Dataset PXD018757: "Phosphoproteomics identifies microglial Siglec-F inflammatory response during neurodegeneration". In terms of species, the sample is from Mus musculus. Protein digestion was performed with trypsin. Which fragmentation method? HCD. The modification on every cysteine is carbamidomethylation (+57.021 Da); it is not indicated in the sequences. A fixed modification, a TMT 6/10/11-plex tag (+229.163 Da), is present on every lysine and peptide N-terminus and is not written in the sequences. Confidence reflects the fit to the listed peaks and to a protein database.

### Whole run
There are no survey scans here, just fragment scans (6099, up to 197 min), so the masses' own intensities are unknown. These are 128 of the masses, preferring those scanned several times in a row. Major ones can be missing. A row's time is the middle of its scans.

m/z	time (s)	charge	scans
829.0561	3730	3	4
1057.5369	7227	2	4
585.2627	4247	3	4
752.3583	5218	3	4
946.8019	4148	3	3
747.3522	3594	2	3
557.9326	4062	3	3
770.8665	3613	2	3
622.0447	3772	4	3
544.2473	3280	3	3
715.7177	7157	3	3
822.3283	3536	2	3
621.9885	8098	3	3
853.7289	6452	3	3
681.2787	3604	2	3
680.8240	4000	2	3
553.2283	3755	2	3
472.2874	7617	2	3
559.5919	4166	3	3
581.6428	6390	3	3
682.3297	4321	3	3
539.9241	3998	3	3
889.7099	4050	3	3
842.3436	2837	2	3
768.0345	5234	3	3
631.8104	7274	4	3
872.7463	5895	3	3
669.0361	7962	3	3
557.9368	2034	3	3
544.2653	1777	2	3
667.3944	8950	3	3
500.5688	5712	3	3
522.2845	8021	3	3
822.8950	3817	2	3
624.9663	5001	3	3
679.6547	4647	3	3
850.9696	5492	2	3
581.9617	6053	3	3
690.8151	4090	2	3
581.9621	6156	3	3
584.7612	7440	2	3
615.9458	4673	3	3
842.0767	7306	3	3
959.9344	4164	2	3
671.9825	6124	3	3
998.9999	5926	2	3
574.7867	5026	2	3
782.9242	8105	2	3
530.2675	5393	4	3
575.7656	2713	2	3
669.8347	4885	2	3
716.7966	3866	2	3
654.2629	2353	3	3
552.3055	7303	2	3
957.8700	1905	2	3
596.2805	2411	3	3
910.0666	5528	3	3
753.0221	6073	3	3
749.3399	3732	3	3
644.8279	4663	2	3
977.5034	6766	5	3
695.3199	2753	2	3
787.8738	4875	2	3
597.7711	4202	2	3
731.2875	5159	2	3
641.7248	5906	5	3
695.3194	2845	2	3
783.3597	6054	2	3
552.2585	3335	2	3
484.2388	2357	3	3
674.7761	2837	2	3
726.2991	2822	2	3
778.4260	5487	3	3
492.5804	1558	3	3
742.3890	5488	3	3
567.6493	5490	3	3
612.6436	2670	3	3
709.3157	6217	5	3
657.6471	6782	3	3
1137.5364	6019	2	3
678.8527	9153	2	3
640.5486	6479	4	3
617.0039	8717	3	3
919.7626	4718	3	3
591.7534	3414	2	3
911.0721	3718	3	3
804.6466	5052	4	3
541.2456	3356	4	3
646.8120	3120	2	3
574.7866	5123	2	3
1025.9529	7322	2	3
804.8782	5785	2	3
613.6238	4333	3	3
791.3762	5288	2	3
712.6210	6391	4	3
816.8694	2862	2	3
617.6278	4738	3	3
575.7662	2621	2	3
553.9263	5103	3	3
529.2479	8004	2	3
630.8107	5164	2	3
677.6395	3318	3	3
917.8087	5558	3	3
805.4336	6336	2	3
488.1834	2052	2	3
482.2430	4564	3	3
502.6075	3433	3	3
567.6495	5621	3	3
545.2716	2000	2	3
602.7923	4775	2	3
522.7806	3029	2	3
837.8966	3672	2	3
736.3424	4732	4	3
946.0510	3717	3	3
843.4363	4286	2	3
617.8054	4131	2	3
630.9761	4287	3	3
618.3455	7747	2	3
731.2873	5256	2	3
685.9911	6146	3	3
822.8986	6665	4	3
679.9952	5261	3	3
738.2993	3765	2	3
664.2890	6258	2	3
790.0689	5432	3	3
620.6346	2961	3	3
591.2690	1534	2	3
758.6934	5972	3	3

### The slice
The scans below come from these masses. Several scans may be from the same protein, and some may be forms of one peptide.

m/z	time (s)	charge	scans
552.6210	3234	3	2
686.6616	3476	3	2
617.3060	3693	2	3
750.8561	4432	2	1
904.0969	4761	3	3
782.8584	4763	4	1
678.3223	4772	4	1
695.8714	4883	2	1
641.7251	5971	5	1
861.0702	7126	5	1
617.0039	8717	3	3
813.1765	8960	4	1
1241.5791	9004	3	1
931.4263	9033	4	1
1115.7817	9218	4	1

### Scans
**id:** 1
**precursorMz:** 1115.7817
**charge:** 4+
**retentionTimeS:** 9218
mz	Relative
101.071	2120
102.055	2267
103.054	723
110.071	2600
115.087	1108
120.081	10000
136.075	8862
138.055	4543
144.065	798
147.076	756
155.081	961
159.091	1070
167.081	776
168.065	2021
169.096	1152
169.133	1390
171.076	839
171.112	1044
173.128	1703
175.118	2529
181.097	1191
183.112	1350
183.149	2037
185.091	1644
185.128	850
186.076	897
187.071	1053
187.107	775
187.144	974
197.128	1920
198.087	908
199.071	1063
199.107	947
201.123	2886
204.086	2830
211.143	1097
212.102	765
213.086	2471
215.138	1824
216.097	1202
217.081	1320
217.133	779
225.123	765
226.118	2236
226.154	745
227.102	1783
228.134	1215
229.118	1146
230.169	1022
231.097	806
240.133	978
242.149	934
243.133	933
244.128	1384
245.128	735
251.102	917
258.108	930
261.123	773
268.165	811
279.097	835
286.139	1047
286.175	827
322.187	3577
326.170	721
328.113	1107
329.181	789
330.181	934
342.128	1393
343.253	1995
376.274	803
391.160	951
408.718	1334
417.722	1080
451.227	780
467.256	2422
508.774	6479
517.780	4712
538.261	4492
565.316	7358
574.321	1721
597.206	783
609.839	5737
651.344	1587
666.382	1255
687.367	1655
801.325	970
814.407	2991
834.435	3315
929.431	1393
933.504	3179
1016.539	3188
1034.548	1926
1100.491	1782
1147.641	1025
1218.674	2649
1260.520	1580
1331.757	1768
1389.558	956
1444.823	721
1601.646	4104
Annotated peaks:
101.071,Imm-Q
102.055,Imm-E
120.081,Imm-F
136.075,Imm-Y
175.118,y_1
226.118,y_3++
230.169,intact tag
261.123,y_4-NH3++
268.165,int(TLA-H2O)
286.139,int(LGD)
286.175,int(TLA)
322.187,y_2
328.113,int(DPD)
329.181,int(TVQ)
342.128,int(PDE)
343.253,b_1
451.227,y_3
538.261,y_4
651.344,y_5
687.367,b_4
801.325,y_13++
814.407,y_6
834.435,b_5
929.431,y_7
933.504,b_6
1016.539,b_7-H2O
1034.548,b_7
1100.491,y_9
1147.641,b_8
1218.674,b_9
1260.520,y_10
1331.757,b_10
1389.558,y_11
1601.646,y_13
Candidates, best first:
- LPCSFVTLALLGSYTVQSELGDYDPDECGNDYISEFR [90%]
Protein: Band 4.1-like protein 3 (Epb41l3, Q9WV92)

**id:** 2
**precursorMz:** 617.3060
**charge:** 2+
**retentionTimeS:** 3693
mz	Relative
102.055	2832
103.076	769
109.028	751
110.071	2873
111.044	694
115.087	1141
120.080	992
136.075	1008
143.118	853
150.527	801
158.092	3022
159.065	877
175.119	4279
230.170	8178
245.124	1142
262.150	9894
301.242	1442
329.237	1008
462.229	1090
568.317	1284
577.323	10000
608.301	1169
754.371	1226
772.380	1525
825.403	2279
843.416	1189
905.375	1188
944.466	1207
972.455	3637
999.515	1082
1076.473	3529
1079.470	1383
Annotated peaks:
102.055,Imm-E
136.075,Imm-Y
158.092,y_1-NH3
175.119,y_1
230.170,intact tag
245.124,y_2-NH3
262.150,y_2
301.242,a_1
329.237,b_1
462.229,y_4
568.317,p-H3PO4++
608.301,p-H2O++
754.371,b_4-H2O
772.380,b_4
825.403,b_5-H2O
843.416,b_5
905.375,y_7
944.466,a_6
972.455,b_6
Candidates, best first:
- VY[Phospho]VTAESR [99%]
Protein: Tyrosine-protein kinase ABL2 (Abl2, Q4JIM5)

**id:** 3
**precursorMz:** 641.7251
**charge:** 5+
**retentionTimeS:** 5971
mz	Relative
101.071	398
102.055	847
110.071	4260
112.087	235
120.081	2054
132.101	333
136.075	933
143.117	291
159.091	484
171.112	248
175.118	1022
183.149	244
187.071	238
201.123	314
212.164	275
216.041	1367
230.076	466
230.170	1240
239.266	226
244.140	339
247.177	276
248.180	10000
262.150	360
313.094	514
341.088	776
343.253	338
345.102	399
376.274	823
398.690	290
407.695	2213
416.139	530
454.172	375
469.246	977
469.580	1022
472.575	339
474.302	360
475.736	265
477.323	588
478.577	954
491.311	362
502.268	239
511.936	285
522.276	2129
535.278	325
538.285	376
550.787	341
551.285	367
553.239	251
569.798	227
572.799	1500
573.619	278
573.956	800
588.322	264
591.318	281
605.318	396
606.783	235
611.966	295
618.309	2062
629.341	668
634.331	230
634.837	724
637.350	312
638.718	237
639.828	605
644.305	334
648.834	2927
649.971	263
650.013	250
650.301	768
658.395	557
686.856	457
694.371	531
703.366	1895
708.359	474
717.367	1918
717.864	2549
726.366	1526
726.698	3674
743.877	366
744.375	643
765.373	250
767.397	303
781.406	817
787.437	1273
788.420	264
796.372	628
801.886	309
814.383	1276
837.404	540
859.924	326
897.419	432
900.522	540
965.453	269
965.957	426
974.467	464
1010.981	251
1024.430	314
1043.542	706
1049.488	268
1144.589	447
Annotated peaks: -
Candidates, best first: unassigned

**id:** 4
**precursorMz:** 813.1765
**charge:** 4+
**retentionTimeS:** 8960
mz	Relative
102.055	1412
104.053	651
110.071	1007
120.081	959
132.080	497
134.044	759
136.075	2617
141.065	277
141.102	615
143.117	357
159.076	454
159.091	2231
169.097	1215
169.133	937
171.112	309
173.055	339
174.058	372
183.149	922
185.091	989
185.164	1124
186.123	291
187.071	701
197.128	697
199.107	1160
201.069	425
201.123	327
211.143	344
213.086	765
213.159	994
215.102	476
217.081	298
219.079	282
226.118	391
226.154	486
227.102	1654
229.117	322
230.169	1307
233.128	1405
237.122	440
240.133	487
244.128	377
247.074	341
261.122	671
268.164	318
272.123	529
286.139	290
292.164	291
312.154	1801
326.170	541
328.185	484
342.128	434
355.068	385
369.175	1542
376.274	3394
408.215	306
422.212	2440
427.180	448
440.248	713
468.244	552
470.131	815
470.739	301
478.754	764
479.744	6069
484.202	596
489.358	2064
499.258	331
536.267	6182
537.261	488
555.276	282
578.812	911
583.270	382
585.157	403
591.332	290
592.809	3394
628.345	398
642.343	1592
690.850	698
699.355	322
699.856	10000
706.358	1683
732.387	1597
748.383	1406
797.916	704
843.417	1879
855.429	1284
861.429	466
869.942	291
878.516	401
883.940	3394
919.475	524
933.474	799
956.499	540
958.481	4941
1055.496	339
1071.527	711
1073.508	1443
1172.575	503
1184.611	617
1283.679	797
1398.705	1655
Annotated peaks:
102.055,Imm-E
110.071,Imm-H
120.081,Imm-F
136.075,Imm-Y
169.133,int(PV-CO)
173.055,int(DG)
185.091,int(DP-CO)
185.164,int(LV-CO)
197.128,int(PV)
199.107,int(PE-CO)
201.123,int(ID-CO)
213.086,int(DP)
213.159,int(LV)
215.102,int(VD)
227.102,int(PE)
229.117,int(ID)
230.169,intact tag
272.123,int(VDG)
312.154,int(VDP)
328.185,int(DLV)
342.128,int(DPE)
369.175,int(PVDG)
376.274,y_1
422.212,b_5++
427.180,int(DPVD)
468.244,int(PVDGV)
470.131,int(PEY[Phospho])
470.739,y_5-H2O++
478.754,b_6++
479.744,y_5++
489.358,y_2
536.267,b_7++
537.261,y_6++
585.157,int(DPEY[Phospho])
591.332,b_3
592.809,b_8++
642.343,b_9++
690.850,b_10-H2O++
699.856,b_10++
706.358,b_4
732.387,y_3
748.383,b_11++
797.916,b_12++
843.417,b_5
855.429,b_13++
861.429,y_4
883.940,b_14++
933.474,b_15++
956.499,b_6
958.481,y_5
1055.496,y_6-H2O
1071.527,b_7
1073.508,y_6
1172.575,y_7
1184.611,b_8
1283.679,b_9
1398.705,b_10
Candidates, best first:
- DFVDHIDLVDPVDGVVLVDPEY[Phospho]LK [90%]
Protein: Beta-arrestin-1 (Arrb1, Q8BWG8)

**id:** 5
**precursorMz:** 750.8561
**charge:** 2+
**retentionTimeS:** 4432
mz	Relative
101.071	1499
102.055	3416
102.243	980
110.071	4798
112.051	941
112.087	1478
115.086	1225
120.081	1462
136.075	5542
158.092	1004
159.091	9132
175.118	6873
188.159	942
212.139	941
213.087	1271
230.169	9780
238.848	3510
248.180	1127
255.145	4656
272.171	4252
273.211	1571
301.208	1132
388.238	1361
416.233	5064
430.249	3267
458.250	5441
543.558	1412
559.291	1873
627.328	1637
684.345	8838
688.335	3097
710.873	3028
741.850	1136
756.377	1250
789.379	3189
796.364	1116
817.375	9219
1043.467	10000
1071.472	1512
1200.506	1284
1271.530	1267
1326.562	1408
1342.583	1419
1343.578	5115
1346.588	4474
Annotated peaks:
102.055,Imm-E
112.087,Imm-R-NH3
158.092,y_1-NH3
159.091,Imm-W
175.118,y_1
230.169,intact tag
255.145,y_2-NH3
272.171,y_2
273.211,a_1
301.208,b_1
430.249,b_2
458.250,y_3
559.291,b_3
684.345,y_5
688.335,b_4
741.850,p-H2O++
789.379,a_5
796.364,y_6-NH3
817.375,b_5
1043.467,b_7
1071.472,y_8
1200.506,y_9
Candidates, best first:
- AEEEEPEWPR [98%]
Protein: Rab effector MyRIP (Myrip, Q8K3I4)

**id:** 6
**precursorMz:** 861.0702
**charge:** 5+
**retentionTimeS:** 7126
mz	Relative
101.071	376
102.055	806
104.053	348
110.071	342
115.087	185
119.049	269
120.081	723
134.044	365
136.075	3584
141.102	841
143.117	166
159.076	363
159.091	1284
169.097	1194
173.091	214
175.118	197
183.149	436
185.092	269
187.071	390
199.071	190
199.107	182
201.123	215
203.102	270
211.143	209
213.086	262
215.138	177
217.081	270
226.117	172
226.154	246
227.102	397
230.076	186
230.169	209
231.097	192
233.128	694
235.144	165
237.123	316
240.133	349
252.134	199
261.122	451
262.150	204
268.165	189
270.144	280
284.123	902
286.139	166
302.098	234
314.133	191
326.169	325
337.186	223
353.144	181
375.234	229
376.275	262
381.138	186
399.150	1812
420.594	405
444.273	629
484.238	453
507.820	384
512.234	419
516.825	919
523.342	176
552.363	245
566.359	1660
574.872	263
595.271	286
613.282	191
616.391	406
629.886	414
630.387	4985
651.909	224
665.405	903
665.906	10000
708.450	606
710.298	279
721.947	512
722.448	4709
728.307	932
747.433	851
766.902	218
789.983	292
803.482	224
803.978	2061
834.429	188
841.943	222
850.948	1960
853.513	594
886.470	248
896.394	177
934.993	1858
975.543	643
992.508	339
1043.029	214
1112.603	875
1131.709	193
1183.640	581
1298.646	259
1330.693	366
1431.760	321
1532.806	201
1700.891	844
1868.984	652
Annotated peaks:
101.071,Imm-Q
110.071,Imm-H
120.081,Imm-F
136.075,Imm-Y
141.102,int(PA-CO)
159.076,int(AD-CO)
169.097,int(PA)
173.091,int(AT)
175.118,y_1
185.092,int(DP-CO)
187.071,int(AD)
199.071,int(TD-H2O)
201.123,int(SI)
203.102,int(TT)
213.086,int(DP)
215.138,int(IT)
217.081,int(TD)
230.169,intact tag
240.133,int(APA)
252.134,int(PAT-H2O)
262.150,y_2
268.165,int(VPA)
270.144,int(PAT)
284.123,int(PAD)
302.098,int(ADD)
314.133,int(TDP)
337.186,int(PAPA)
375.234,y_3
399.150,int(PADD)
507.820,b_6-H2O++
512.234,int(PADDL)
516.825,b_6++
566.359,b_7++
613.282,int(PADDLT)
630.387,b_8++
665.906,b_9++
722.448,b_10++
747.433,y_7
766.902,y_14++
803.978,b_11++
841.943,y_16-H2O++
850.948,y_16++
853.513,b_12++
886.470,y_17++
934.993,y_18++
975.543,y_9
992.508,y_19++
1043.029,y_20++
1112.603,y_10
1131.709,b_7
1183.640,y_11
1298.646,y_25++
1431.760,y_13
1532.806,y_14
1700.891,y_16
1868.984,y_18
Candidates, best first:
- KGSITSVQAIYVPADDLTDPAPATTFAHLDATTVLSR [90%]
Protein: ATP synthase F(1) complex catalytic subunit beta, mitochondrial (Atp5f1b, P56480)

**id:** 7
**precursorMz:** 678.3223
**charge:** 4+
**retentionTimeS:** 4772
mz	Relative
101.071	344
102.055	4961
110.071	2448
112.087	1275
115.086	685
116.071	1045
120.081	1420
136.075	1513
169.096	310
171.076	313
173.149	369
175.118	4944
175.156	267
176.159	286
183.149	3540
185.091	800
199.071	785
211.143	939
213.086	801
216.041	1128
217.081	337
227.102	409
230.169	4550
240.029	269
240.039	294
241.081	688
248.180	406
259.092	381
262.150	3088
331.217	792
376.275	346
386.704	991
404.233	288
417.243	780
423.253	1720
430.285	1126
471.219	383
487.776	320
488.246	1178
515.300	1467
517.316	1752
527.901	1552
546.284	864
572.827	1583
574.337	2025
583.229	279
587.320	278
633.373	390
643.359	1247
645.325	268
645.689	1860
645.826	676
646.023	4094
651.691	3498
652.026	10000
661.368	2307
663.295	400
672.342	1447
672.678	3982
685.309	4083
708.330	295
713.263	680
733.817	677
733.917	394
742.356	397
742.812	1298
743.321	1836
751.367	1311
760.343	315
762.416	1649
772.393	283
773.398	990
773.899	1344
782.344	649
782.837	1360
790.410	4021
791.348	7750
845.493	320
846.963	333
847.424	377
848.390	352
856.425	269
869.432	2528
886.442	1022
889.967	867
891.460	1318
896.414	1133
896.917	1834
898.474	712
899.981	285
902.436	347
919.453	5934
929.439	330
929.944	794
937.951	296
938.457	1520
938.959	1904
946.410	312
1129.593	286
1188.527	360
Annotated peaks:
102.055,Imm-E
112.087,Imm-R-NH3
136.075,Imm-Y
175.118,y_1
216.041,Imm-Y(ph)
230.169,intact tag
331.217,b_1
417.243,y_3
430.285,b_2
517.316,b_3
527.901,y_12+++
546.284,y_4
574.337,b_4
633.373,a_5
643.359,b_5-H2O
661.368,b_5
685.309,y_10++
713.263,int(PDTY[Phospho]R)
733.817,y_11-H2O++
762.416,a_6
782.344,y_12-H2O++
782.837,y_12-NH3++
790.410,b_6
791.348,y_12++
869.432,y_7
891.460,a_7
896.414,y_14++
896.917,y_14++ isotope
919.453,b_7
1129.593,b_9
Candidates, best first:
- TVSGSEEPLPDTY[Phospho]RPPEELER [98%]
Protein: Opalin (Opalin, Q7M750)

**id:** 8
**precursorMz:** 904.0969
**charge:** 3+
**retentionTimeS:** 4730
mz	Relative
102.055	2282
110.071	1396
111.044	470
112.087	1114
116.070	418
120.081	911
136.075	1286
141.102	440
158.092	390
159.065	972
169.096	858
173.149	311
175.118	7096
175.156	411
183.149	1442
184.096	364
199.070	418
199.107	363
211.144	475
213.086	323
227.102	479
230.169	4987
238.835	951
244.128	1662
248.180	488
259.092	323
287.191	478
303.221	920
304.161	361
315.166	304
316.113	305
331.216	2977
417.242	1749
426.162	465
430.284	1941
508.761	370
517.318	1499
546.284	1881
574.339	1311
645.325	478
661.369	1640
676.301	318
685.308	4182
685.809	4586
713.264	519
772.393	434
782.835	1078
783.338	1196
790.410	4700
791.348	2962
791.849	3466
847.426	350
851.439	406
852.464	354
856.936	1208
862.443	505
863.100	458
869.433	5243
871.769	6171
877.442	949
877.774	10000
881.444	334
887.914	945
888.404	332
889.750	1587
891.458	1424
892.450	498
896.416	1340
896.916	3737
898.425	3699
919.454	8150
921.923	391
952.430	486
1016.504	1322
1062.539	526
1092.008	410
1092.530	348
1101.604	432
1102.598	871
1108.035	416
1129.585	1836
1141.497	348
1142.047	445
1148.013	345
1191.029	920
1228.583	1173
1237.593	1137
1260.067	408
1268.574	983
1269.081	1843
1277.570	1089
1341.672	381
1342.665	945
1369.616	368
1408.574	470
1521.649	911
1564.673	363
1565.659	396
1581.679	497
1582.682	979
The same neutral mass as scan 7, in a different charge state. Shared peaks include that scan's b_9, y_1, y_3, y_4, y_7, y_10++, y_12++ and y_14++.
Annotated peaks:
102.055,Imm-E
112.087,Imm-R-NH3
136.075,Imm-Y
158.092,y_1-NH3
175.118,y_1
183.149,int(PL-CO)
199.107,int(EP-CO)
211.144,int(PL)
213.086,int(PD)
227.102,int(EP)
230.169,intact tag
244.128,int(VSG)
259.092,int(EE)
303.221,a_1
304.161,y_2
331.216,b_1
417.242,y_3
430.284,b_2
517.318,b_3
546.284,y_4
574.339,b_4
661.369,b_5
676.301,y_10-H2O++
685.308,y_10++
685.809,y_10++ isotope
713.264,int(PDTY[Phospho]R)
782.835,y_12-NH3++
783.338,y_12-NH3++ isotope
790.410,b_6
791.348,y_12++
791.849,y_12++ isotope
869.433,y_7
891.458,a_7
896.416,y_14++
898.425,p-NH3+++
919.454,b_7
952.430,y_15-NH3++
1016.504,b_8
1129.585,b_9
1260.067,b_20-NH3++
1268.574,y_9
1341.672,b_11
1369.616,y_10
1564.673,y_12-NH3
1581.679,y_12
Candidates, best first:
- TVSGSEEPLPDTY[Phospho]RPPEELER [95%]
- TVSGSEEPLPDT[Phospho]YRPPEELER [5%]
Protein: Opalin (Opalin, Q7M750)

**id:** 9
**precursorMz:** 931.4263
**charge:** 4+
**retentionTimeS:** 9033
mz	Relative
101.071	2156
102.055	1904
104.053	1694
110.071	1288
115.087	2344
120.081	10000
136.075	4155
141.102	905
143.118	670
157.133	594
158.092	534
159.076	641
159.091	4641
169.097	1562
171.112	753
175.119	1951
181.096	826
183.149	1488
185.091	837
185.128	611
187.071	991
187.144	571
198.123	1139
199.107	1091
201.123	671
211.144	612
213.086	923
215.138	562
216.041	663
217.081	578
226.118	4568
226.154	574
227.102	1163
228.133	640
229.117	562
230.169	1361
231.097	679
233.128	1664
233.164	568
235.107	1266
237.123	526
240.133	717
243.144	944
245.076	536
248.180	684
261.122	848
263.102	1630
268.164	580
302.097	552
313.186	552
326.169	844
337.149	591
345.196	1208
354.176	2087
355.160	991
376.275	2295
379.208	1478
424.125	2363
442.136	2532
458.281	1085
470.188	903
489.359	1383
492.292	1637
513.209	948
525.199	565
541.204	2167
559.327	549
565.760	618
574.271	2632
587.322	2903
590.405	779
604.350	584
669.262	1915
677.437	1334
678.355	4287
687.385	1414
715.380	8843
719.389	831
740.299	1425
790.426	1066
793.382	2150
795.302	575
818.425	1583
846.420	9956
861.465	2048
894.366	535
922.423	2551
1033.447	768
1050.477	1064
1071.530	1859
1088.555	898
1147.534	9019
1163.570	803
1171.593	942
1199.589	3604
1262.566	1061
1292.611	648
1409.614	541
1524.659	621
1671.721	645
Annotated peaks:
101.071,Imm-Q
102.055,Imm-E
104.053,Imm-M
120.081,Imm-F
136.075,Imm-Y
143.118,int(LG-CO)
157.133,int(AL-CO)
158.092,y_1-NH3
159.076,int(GE-CO)
171.112,int(LG)
175.119,y_1
181.096,int(PT-H2O)
185.091,int(DP-CO)
185.128,int(AL)
187.071,int(GE)
198.123,int(PQ-CO)
199.107,int(PT)
213.086,int(DP)
216.041,Imm-Y(ph)
217.081,int(ED-CO)
226.118,int(PQ)
228.133,int(VQ)
230.169,intact tag
235.107,int(FD-CO)
245.076,int(ED)
263.102,int(FD)
302.097,int(EDG)
313.186,int(QAL)
337.149,int(PQE-H2O)
345.196,b_1
354.176,int(PQQ)
355.160,int(PQE)
379.208,y_3
424.125,int(PTY[Phospho]-H2O)
442.136,int(PTY[Phospho])
458.281,b_2
470.188,int(DPQE)
492.292,y_4
525.199,int(FDFD)
541.204,int(PTY[Phospho]V)
559.327,a_3
565.760,y_10-NH3++
574.271,y_10++
587.322,b_3
669.262,int(PTY[Phospho]VQ)
678.355,y_6
687.385,a_4
715.380,b_4
740.299,int(PTY[Phospho]VQA)
793.382,y_7
795.302,int(PQQPTY[Phospho])
818.425,a_5
846.420,b_5
922.423,y_8
1033.447,y_9-NH3
1050.477,y_9
1071.530,b_7
1147.534,y_10
1171.593,a_8
1199.589,b_8
1262.566,y_11
1524.659,y_13
1671.721,y_14
Candidates, best first:
- DIEQMPQQPTY[Phospho]VQALFDFDPQEDGELGFR [85%]
- DIEQMPQQPT[Phospho]YVQALFDFDPQEDGELGFR [10%]
Protein: Growth factor receptor-bound protein 2 (Grb2, Q60631)

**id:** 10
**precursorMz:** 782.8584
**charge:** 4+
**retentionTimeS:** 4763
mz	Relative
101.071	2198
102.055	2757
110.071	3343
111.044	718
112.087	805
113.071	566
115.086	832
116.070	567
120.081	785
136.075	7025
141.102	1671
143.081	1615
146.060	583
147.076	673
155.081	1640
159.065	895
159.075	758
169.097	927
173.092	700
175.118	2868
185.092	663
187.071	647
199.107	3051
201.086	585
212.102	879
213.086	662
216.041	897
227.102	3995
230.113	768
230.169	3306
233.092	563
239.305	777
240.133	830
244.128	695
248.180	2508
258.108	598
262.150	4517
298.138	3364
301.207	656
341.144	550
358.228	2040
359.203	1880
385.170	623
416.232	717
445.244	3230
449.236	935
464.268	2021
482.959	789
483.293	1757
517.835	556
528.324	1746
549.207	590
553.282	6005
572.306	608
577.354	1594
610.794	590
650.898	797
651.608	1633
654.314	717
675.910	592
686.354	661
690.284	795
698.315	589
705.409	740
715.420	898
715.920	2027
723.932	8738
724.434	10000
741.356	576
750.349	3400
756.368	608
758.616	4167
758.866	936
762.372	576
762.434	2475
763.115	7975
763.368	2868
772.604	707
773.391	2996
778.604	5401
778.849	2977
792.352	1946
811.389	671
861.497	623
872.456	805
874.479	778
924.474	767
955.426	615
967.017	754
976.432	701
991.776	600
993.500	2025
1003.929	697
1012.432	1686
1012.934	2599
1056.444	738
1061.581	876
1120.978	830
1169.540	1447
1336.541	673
Annotated peaks:
101.071,Imm-Q
102.055,Imm-E
112.087,Imm-R-NH3
136.075,Imm-Y
175.118,y_1
216.041,Imm-Y(ph)
230.169,intact tag
262.150,y_2
301.207,b_1
359.203,y_3
445.244,y_8++
464.268,b_2
553.282,y_10++
577.354,b_3
610.794,y_11++
651.608,y_16+++
654.314,y_12++
686.354,y_6-NH3
705.409,b_4
762.434,b_5
773.391,y_7-NH3
778.604,p-NH3++++
778.849,p-NH3++++ isotope
861.497,b_6
872.456,y_8-NH3
1003.929,b_15-NH3++
1012.432,b_15++
1012.934,b_15++ isotope
1061.581,b_8
Candidates, best first:
- AYLQGVAEDRDY[Phospho]MSDSEVSSTRPSR [95%]
Protein: Protein piccolo (Pclo, Q9QYX7)

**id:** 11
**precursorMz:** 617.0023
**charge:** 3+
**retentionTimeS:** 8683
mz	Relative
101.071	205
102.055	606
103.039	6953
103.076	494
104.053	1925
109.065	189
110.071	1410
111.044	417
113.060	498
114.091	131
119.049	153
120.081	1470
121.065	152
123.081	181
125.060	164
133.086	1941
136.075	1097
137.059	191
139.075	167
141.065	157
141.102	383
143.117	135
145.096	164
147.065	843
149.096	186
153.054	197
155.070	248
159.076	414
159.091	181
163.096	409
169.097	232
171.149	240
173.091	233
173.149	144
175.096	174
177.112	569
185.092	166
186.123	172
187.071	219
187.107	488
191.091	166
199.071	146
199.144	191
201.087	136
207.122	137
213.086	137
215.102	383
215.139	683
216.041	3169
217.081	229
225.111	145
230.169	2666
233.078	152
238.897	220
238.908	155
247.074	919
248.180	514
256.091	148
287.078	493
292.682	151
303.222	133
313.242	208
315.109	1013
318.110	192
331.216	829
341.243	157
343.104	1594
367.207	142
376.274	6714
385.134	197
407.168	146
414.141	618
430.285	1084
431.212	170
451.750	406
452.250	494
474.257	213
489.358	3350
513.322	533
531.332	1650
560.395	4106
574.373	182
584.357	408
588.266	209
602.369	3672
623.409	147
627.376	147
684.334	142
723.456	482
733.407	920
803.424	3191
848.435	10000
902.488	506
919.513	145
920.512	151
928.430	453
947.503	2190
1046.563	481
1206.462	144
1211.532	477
Annotated peaks:
104.053,Imm-M
136.075,Imm-Y
145.096,int(TA-CO)
171.149,int(VV-CO)
173.091,int(TA)
187.107,int(DV-CO)
199.144,int(VV)
215.102,int(DV)
216.041,Imm-Y(ph)
230.169,intact tag
247.074,int(MD)
303.222,a_1
315.109,int(VY[Phospho]-CO)
318.110,int(AMD)
331.216,b_1
343.104,int(VY[Phospho])
376.274,y_1
414.141,int(VY[Phospho]A)
430.285,b_2
451.750,y_5++
489.358,y_2
513.322,b_3-H2O
531.332,b_3
560.395,y_3
574.373,a_4
584.357,b_4-H2O
602.369,b_4
733.407,b_5
803.424,y_4
848.435,b_6
902.488,y_5
919.513,a_7
920.512,a_7 isotope
947.503,b_7
1046.563,b_8
Candidates, best first:
- TVTAMDVVY[Phospho]ALK [99%]
Protein: Histone H4 (H4c1, P62806)

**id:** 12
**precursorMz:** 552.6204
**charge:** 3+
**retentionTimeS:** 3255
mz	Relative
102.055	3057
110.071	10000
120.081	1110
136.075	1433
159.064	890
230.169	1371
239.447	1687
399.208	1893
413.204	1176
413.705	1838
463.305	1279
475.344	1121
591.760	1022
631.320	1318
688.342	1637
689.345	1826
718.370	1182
Annotated peaks:
102.055,Imm-E
110.071,Imm-H
136.075,Imm-Y
230.169,intact tag
413.204,b_6++
475.344,y_2
631.320,b_4
688.342,b_5
718.370,y_3
Candidates, best first:
- GSQEGHIY[Phospho]VK [99%]
Protein: Opalin (Opalin, Q7M750)

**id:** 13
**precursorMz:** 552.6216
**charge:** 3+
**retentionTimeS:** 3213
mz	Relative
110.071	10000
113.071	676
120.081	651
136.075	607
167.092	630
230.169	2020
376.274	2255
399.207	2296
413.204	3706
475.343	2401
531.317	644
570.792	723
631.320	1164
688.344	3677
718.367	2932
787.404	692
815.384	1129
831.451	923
The same precursor as scan 12. Shared peaks include that scan's b_4, b_5, b_6++, y_2 and y_3.
Annotated peaks:
110.071,Imm-H
136.075,Imm-Y
230.169,intact tag
376.274,y_1
413.204,b_6++
475.343,y_2
631.320,b_4
688.344,b_5
718.367,y_3
831.451,y_4
Candidates, best first:
- GSQEGHIY[Phospho]VK [99%]
Protein: Opalin (Opalin, Q7M750)

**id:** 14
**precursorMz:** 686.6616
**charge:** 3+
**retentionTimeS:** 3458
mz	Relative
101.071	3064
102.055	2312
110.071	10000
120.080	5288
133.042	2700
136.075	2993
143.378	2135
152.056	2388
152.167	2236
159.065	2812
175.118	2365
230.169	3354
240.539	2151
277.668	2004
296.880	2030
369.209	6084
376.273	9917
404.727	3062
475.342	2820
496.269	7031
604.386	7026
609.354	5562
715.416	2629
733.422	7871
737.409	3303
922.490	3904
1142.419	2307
Annotated peaks:
101.071,Imm-Q
102.055,Imm-E
110.071,Imm-H
133.042,Imm-C(cam)
136.075,Imm-Y
230.169,intact tag
369.209,b_4++
376.273,y_1
404.727,b_5++
475.342,y_2
496.269,b_2
604.386,y_3
609.354,b_3
715.416,y_4-H2O
733.422,y_4
737.409,b_4
922.490,b_6
Candidates, best first:
- HELQANCY[Phospho]EEVK [99%]
Protein: Cofilin-1 (Cfl1, P18760)

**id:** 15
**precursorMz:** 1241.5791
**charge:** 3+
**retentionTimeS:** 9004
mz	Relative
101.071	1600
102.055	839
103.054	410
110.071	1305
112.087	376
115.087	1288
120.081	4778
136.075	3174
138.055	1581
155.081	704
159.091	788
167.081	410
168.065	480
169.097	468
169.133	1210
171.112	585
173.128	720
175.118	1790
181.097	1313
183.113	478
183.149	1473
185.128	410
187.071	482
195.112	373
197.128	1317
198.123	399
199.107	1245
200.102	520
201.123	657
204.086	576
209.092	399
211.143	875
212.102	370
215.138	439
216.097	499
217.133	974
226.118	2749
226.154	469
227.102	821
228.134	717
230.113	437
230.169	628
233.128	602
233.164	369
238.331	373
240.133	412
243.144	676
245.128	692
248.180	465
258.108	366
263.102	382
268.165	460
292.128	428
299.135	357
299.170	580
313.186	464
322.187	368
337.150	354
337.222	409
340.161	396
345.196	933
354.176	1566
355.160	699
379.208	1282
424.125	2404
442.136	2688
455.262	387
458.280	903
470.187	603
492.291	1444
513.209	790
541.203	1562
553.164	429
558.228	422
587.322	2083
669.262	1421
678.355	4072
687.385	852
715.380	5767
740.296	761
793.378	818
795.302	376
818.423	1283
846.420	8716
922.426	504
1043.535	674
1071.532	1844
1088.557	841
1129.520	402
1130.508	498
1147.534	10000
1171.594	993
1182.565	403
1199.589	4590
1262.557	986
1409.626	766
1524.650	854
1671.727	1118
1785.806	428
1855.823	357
Same neutral mass as scan 9, at another charge and at about the same time. Recurring here: scan 9's y_4, y_6, y_7, y_8, y_10, y_11, y_13 and y_14.
Annotated peaks:
101.071,Imm-Q
102.055,Imm-E
112.087,Imm-R-NH3
120.081,Imm-F
136.075,Imm-Y
171.112,int(LG)
175.118,y_1
181.097,int(PT-H2O)
185.128,int(AL)
187.071,int(GE)
198.123,int(PQ-CO)
199.107,int(PT)
200.102,int(QA)
226.118,int(PQ)
228.134,int(VQ)
230.113,int(EQ-CO)
230.169,intact tag
258.108,int(EQ)
263.102,int(FD)
299.170,int(VQA)
313.186,int(QAL)
322.187,y_2
337.150,int(PQE-H2O)
345.196,b_1
354.176,int(PQQ)
355.160,int(PQE)
379.208,y_3
424.125,int(PTY[Phospho]-H2O)
442.136,int(PTY[Phospho])
458.280,b_2
470.187,int(DPQE)
492.291,y_4
541.203,int(PTY[Phospho]V)
587.322,b_3
669.262,int(PTY[Phospho]VQ)
678.355,y_6
687.385,a_4
715.380,b_4
740.296,int(PTY[Phospho]VQA)
793.378,y_7
795.302,int(PQQPTY[Phospho])
818.423,a_5
846.420,b_5
922.426,y_8
1043.535,a_7
1071.532,b_7
1129.520,y_10-H2O
1130.508,y_10-NH3
1147.534,y_10
1171.594,a_8
1182.565,b_8-NH3
1199.589,b_8
1262.557,y_11
1409.626,y_12
1524.650,y_13
1671.727,y_14
Candidates, best first:
- DIEQMPQQPTY[Phospho]VQALFDFDPQEDGELGFR [75%]
- DIEQMPQQPT[Phospho]YVQALFDFDPQEDGELGFR [10%]
Protein: Growth factor receptor-bound protein 2 (Grb2, Q60631)

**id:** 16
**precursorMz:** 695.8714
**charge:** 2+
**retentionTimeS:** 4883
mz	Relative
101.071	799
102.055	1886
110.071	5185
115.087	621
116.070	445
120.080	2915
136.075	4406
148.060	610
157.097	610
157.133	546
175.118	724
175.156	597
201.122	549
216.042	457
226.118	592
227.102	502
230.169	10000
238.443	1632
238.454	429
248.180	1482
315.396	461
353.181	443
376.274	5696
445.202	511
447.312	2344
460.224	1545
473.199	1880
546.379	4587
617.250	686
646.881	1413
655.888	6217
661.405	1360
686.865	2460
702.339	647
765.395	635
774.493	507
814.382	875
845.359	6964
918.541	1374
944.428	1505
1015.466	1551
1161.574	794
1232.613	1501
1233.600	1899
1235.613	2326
Annotated peaks:
136.075,Imm-Y
201.122,int(SL)
216.042,Imm-Y(ph)
230.169,intact tag
376.274,y_1
445.202,a_1
447.312,y_2
473.199,b_1
546.379,y_3
617.250,b_3
646.881,p-H3PO4++
661.405,y_4
686.865,p-H2O++
774.493,y_5
845.359,b_5
918.541,y_7
944.428,b_6
1015.466,b_7
Candidates, best first:
- Y[Phospho]GSLDVAK [99%]
Protein: Ankyrin-2 (Ank2, Q8C8R3)

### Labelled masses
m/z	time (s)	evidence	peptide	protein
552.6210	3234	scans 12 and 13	GSQEGHIY[Phospho]VK	Opalin
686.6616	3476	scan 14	HELQANCY[Phospho]EEVK	Cfl1
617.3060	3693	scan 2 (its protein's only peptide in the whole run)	VY[Phospho]VTAESR	Abl2 (rests on one peptide)
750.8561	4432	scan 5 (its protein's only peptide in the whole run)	AEEEEPEWPR	Myrip (rests on one peptide)
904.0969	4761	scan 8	TVSGSEEPLPDTY[Phospho]RPPEELER (site uncertain)	Opalin
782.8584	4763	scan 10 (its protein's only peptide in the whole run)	AYLQGVAEDRDY[Phospho]MSDSEVSSTRPSR	Pclo (rests on one peptide)
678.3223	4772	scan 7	TVSGSEEPLPDTY[Phospho]RPPEELER	Opalin
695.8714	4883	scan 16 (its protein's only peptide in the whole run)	Y[Phospho]GSLDVAK	Ank2 (rests on one peptide)
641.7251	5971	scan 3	no label	-
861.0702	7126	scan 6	KGSITSVQAIYVPADDLTDPAPATTFAHLDATTVLSR	Atp5f1b
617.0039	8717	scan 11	TVTAMDVVY[Phospho]ALK	H4c1
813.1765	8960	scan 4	DFVDHIDLVDPVDGVVLVDPEY[Phospho]LK	Arrb1
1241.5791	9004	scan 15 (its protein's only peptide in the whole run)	DIEQMPQQPTY[Phospho]VQALFDFDPQEDGELGFR (site uncertain)	Grb2 (rests on one peptide)
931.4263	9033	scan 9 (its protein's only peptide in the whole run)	DIEQMPQQPTY[Phospho]VQALFDFDPQEDGELGFR (site uncertain)	Grb2 (rests on one peptide)
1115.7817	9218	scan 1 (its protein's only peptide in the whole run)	LPCSFVTLALLGSYTVQSELGDYDPDECGNDYISEFR	Epb41l3 (rests on one peptide)

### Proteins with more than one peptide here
- Scans 7, 8, 12 and 13: 2 peptides of Opalin (Opalin, Q7M750). These scans cover residues 99-129 of its 143 residues.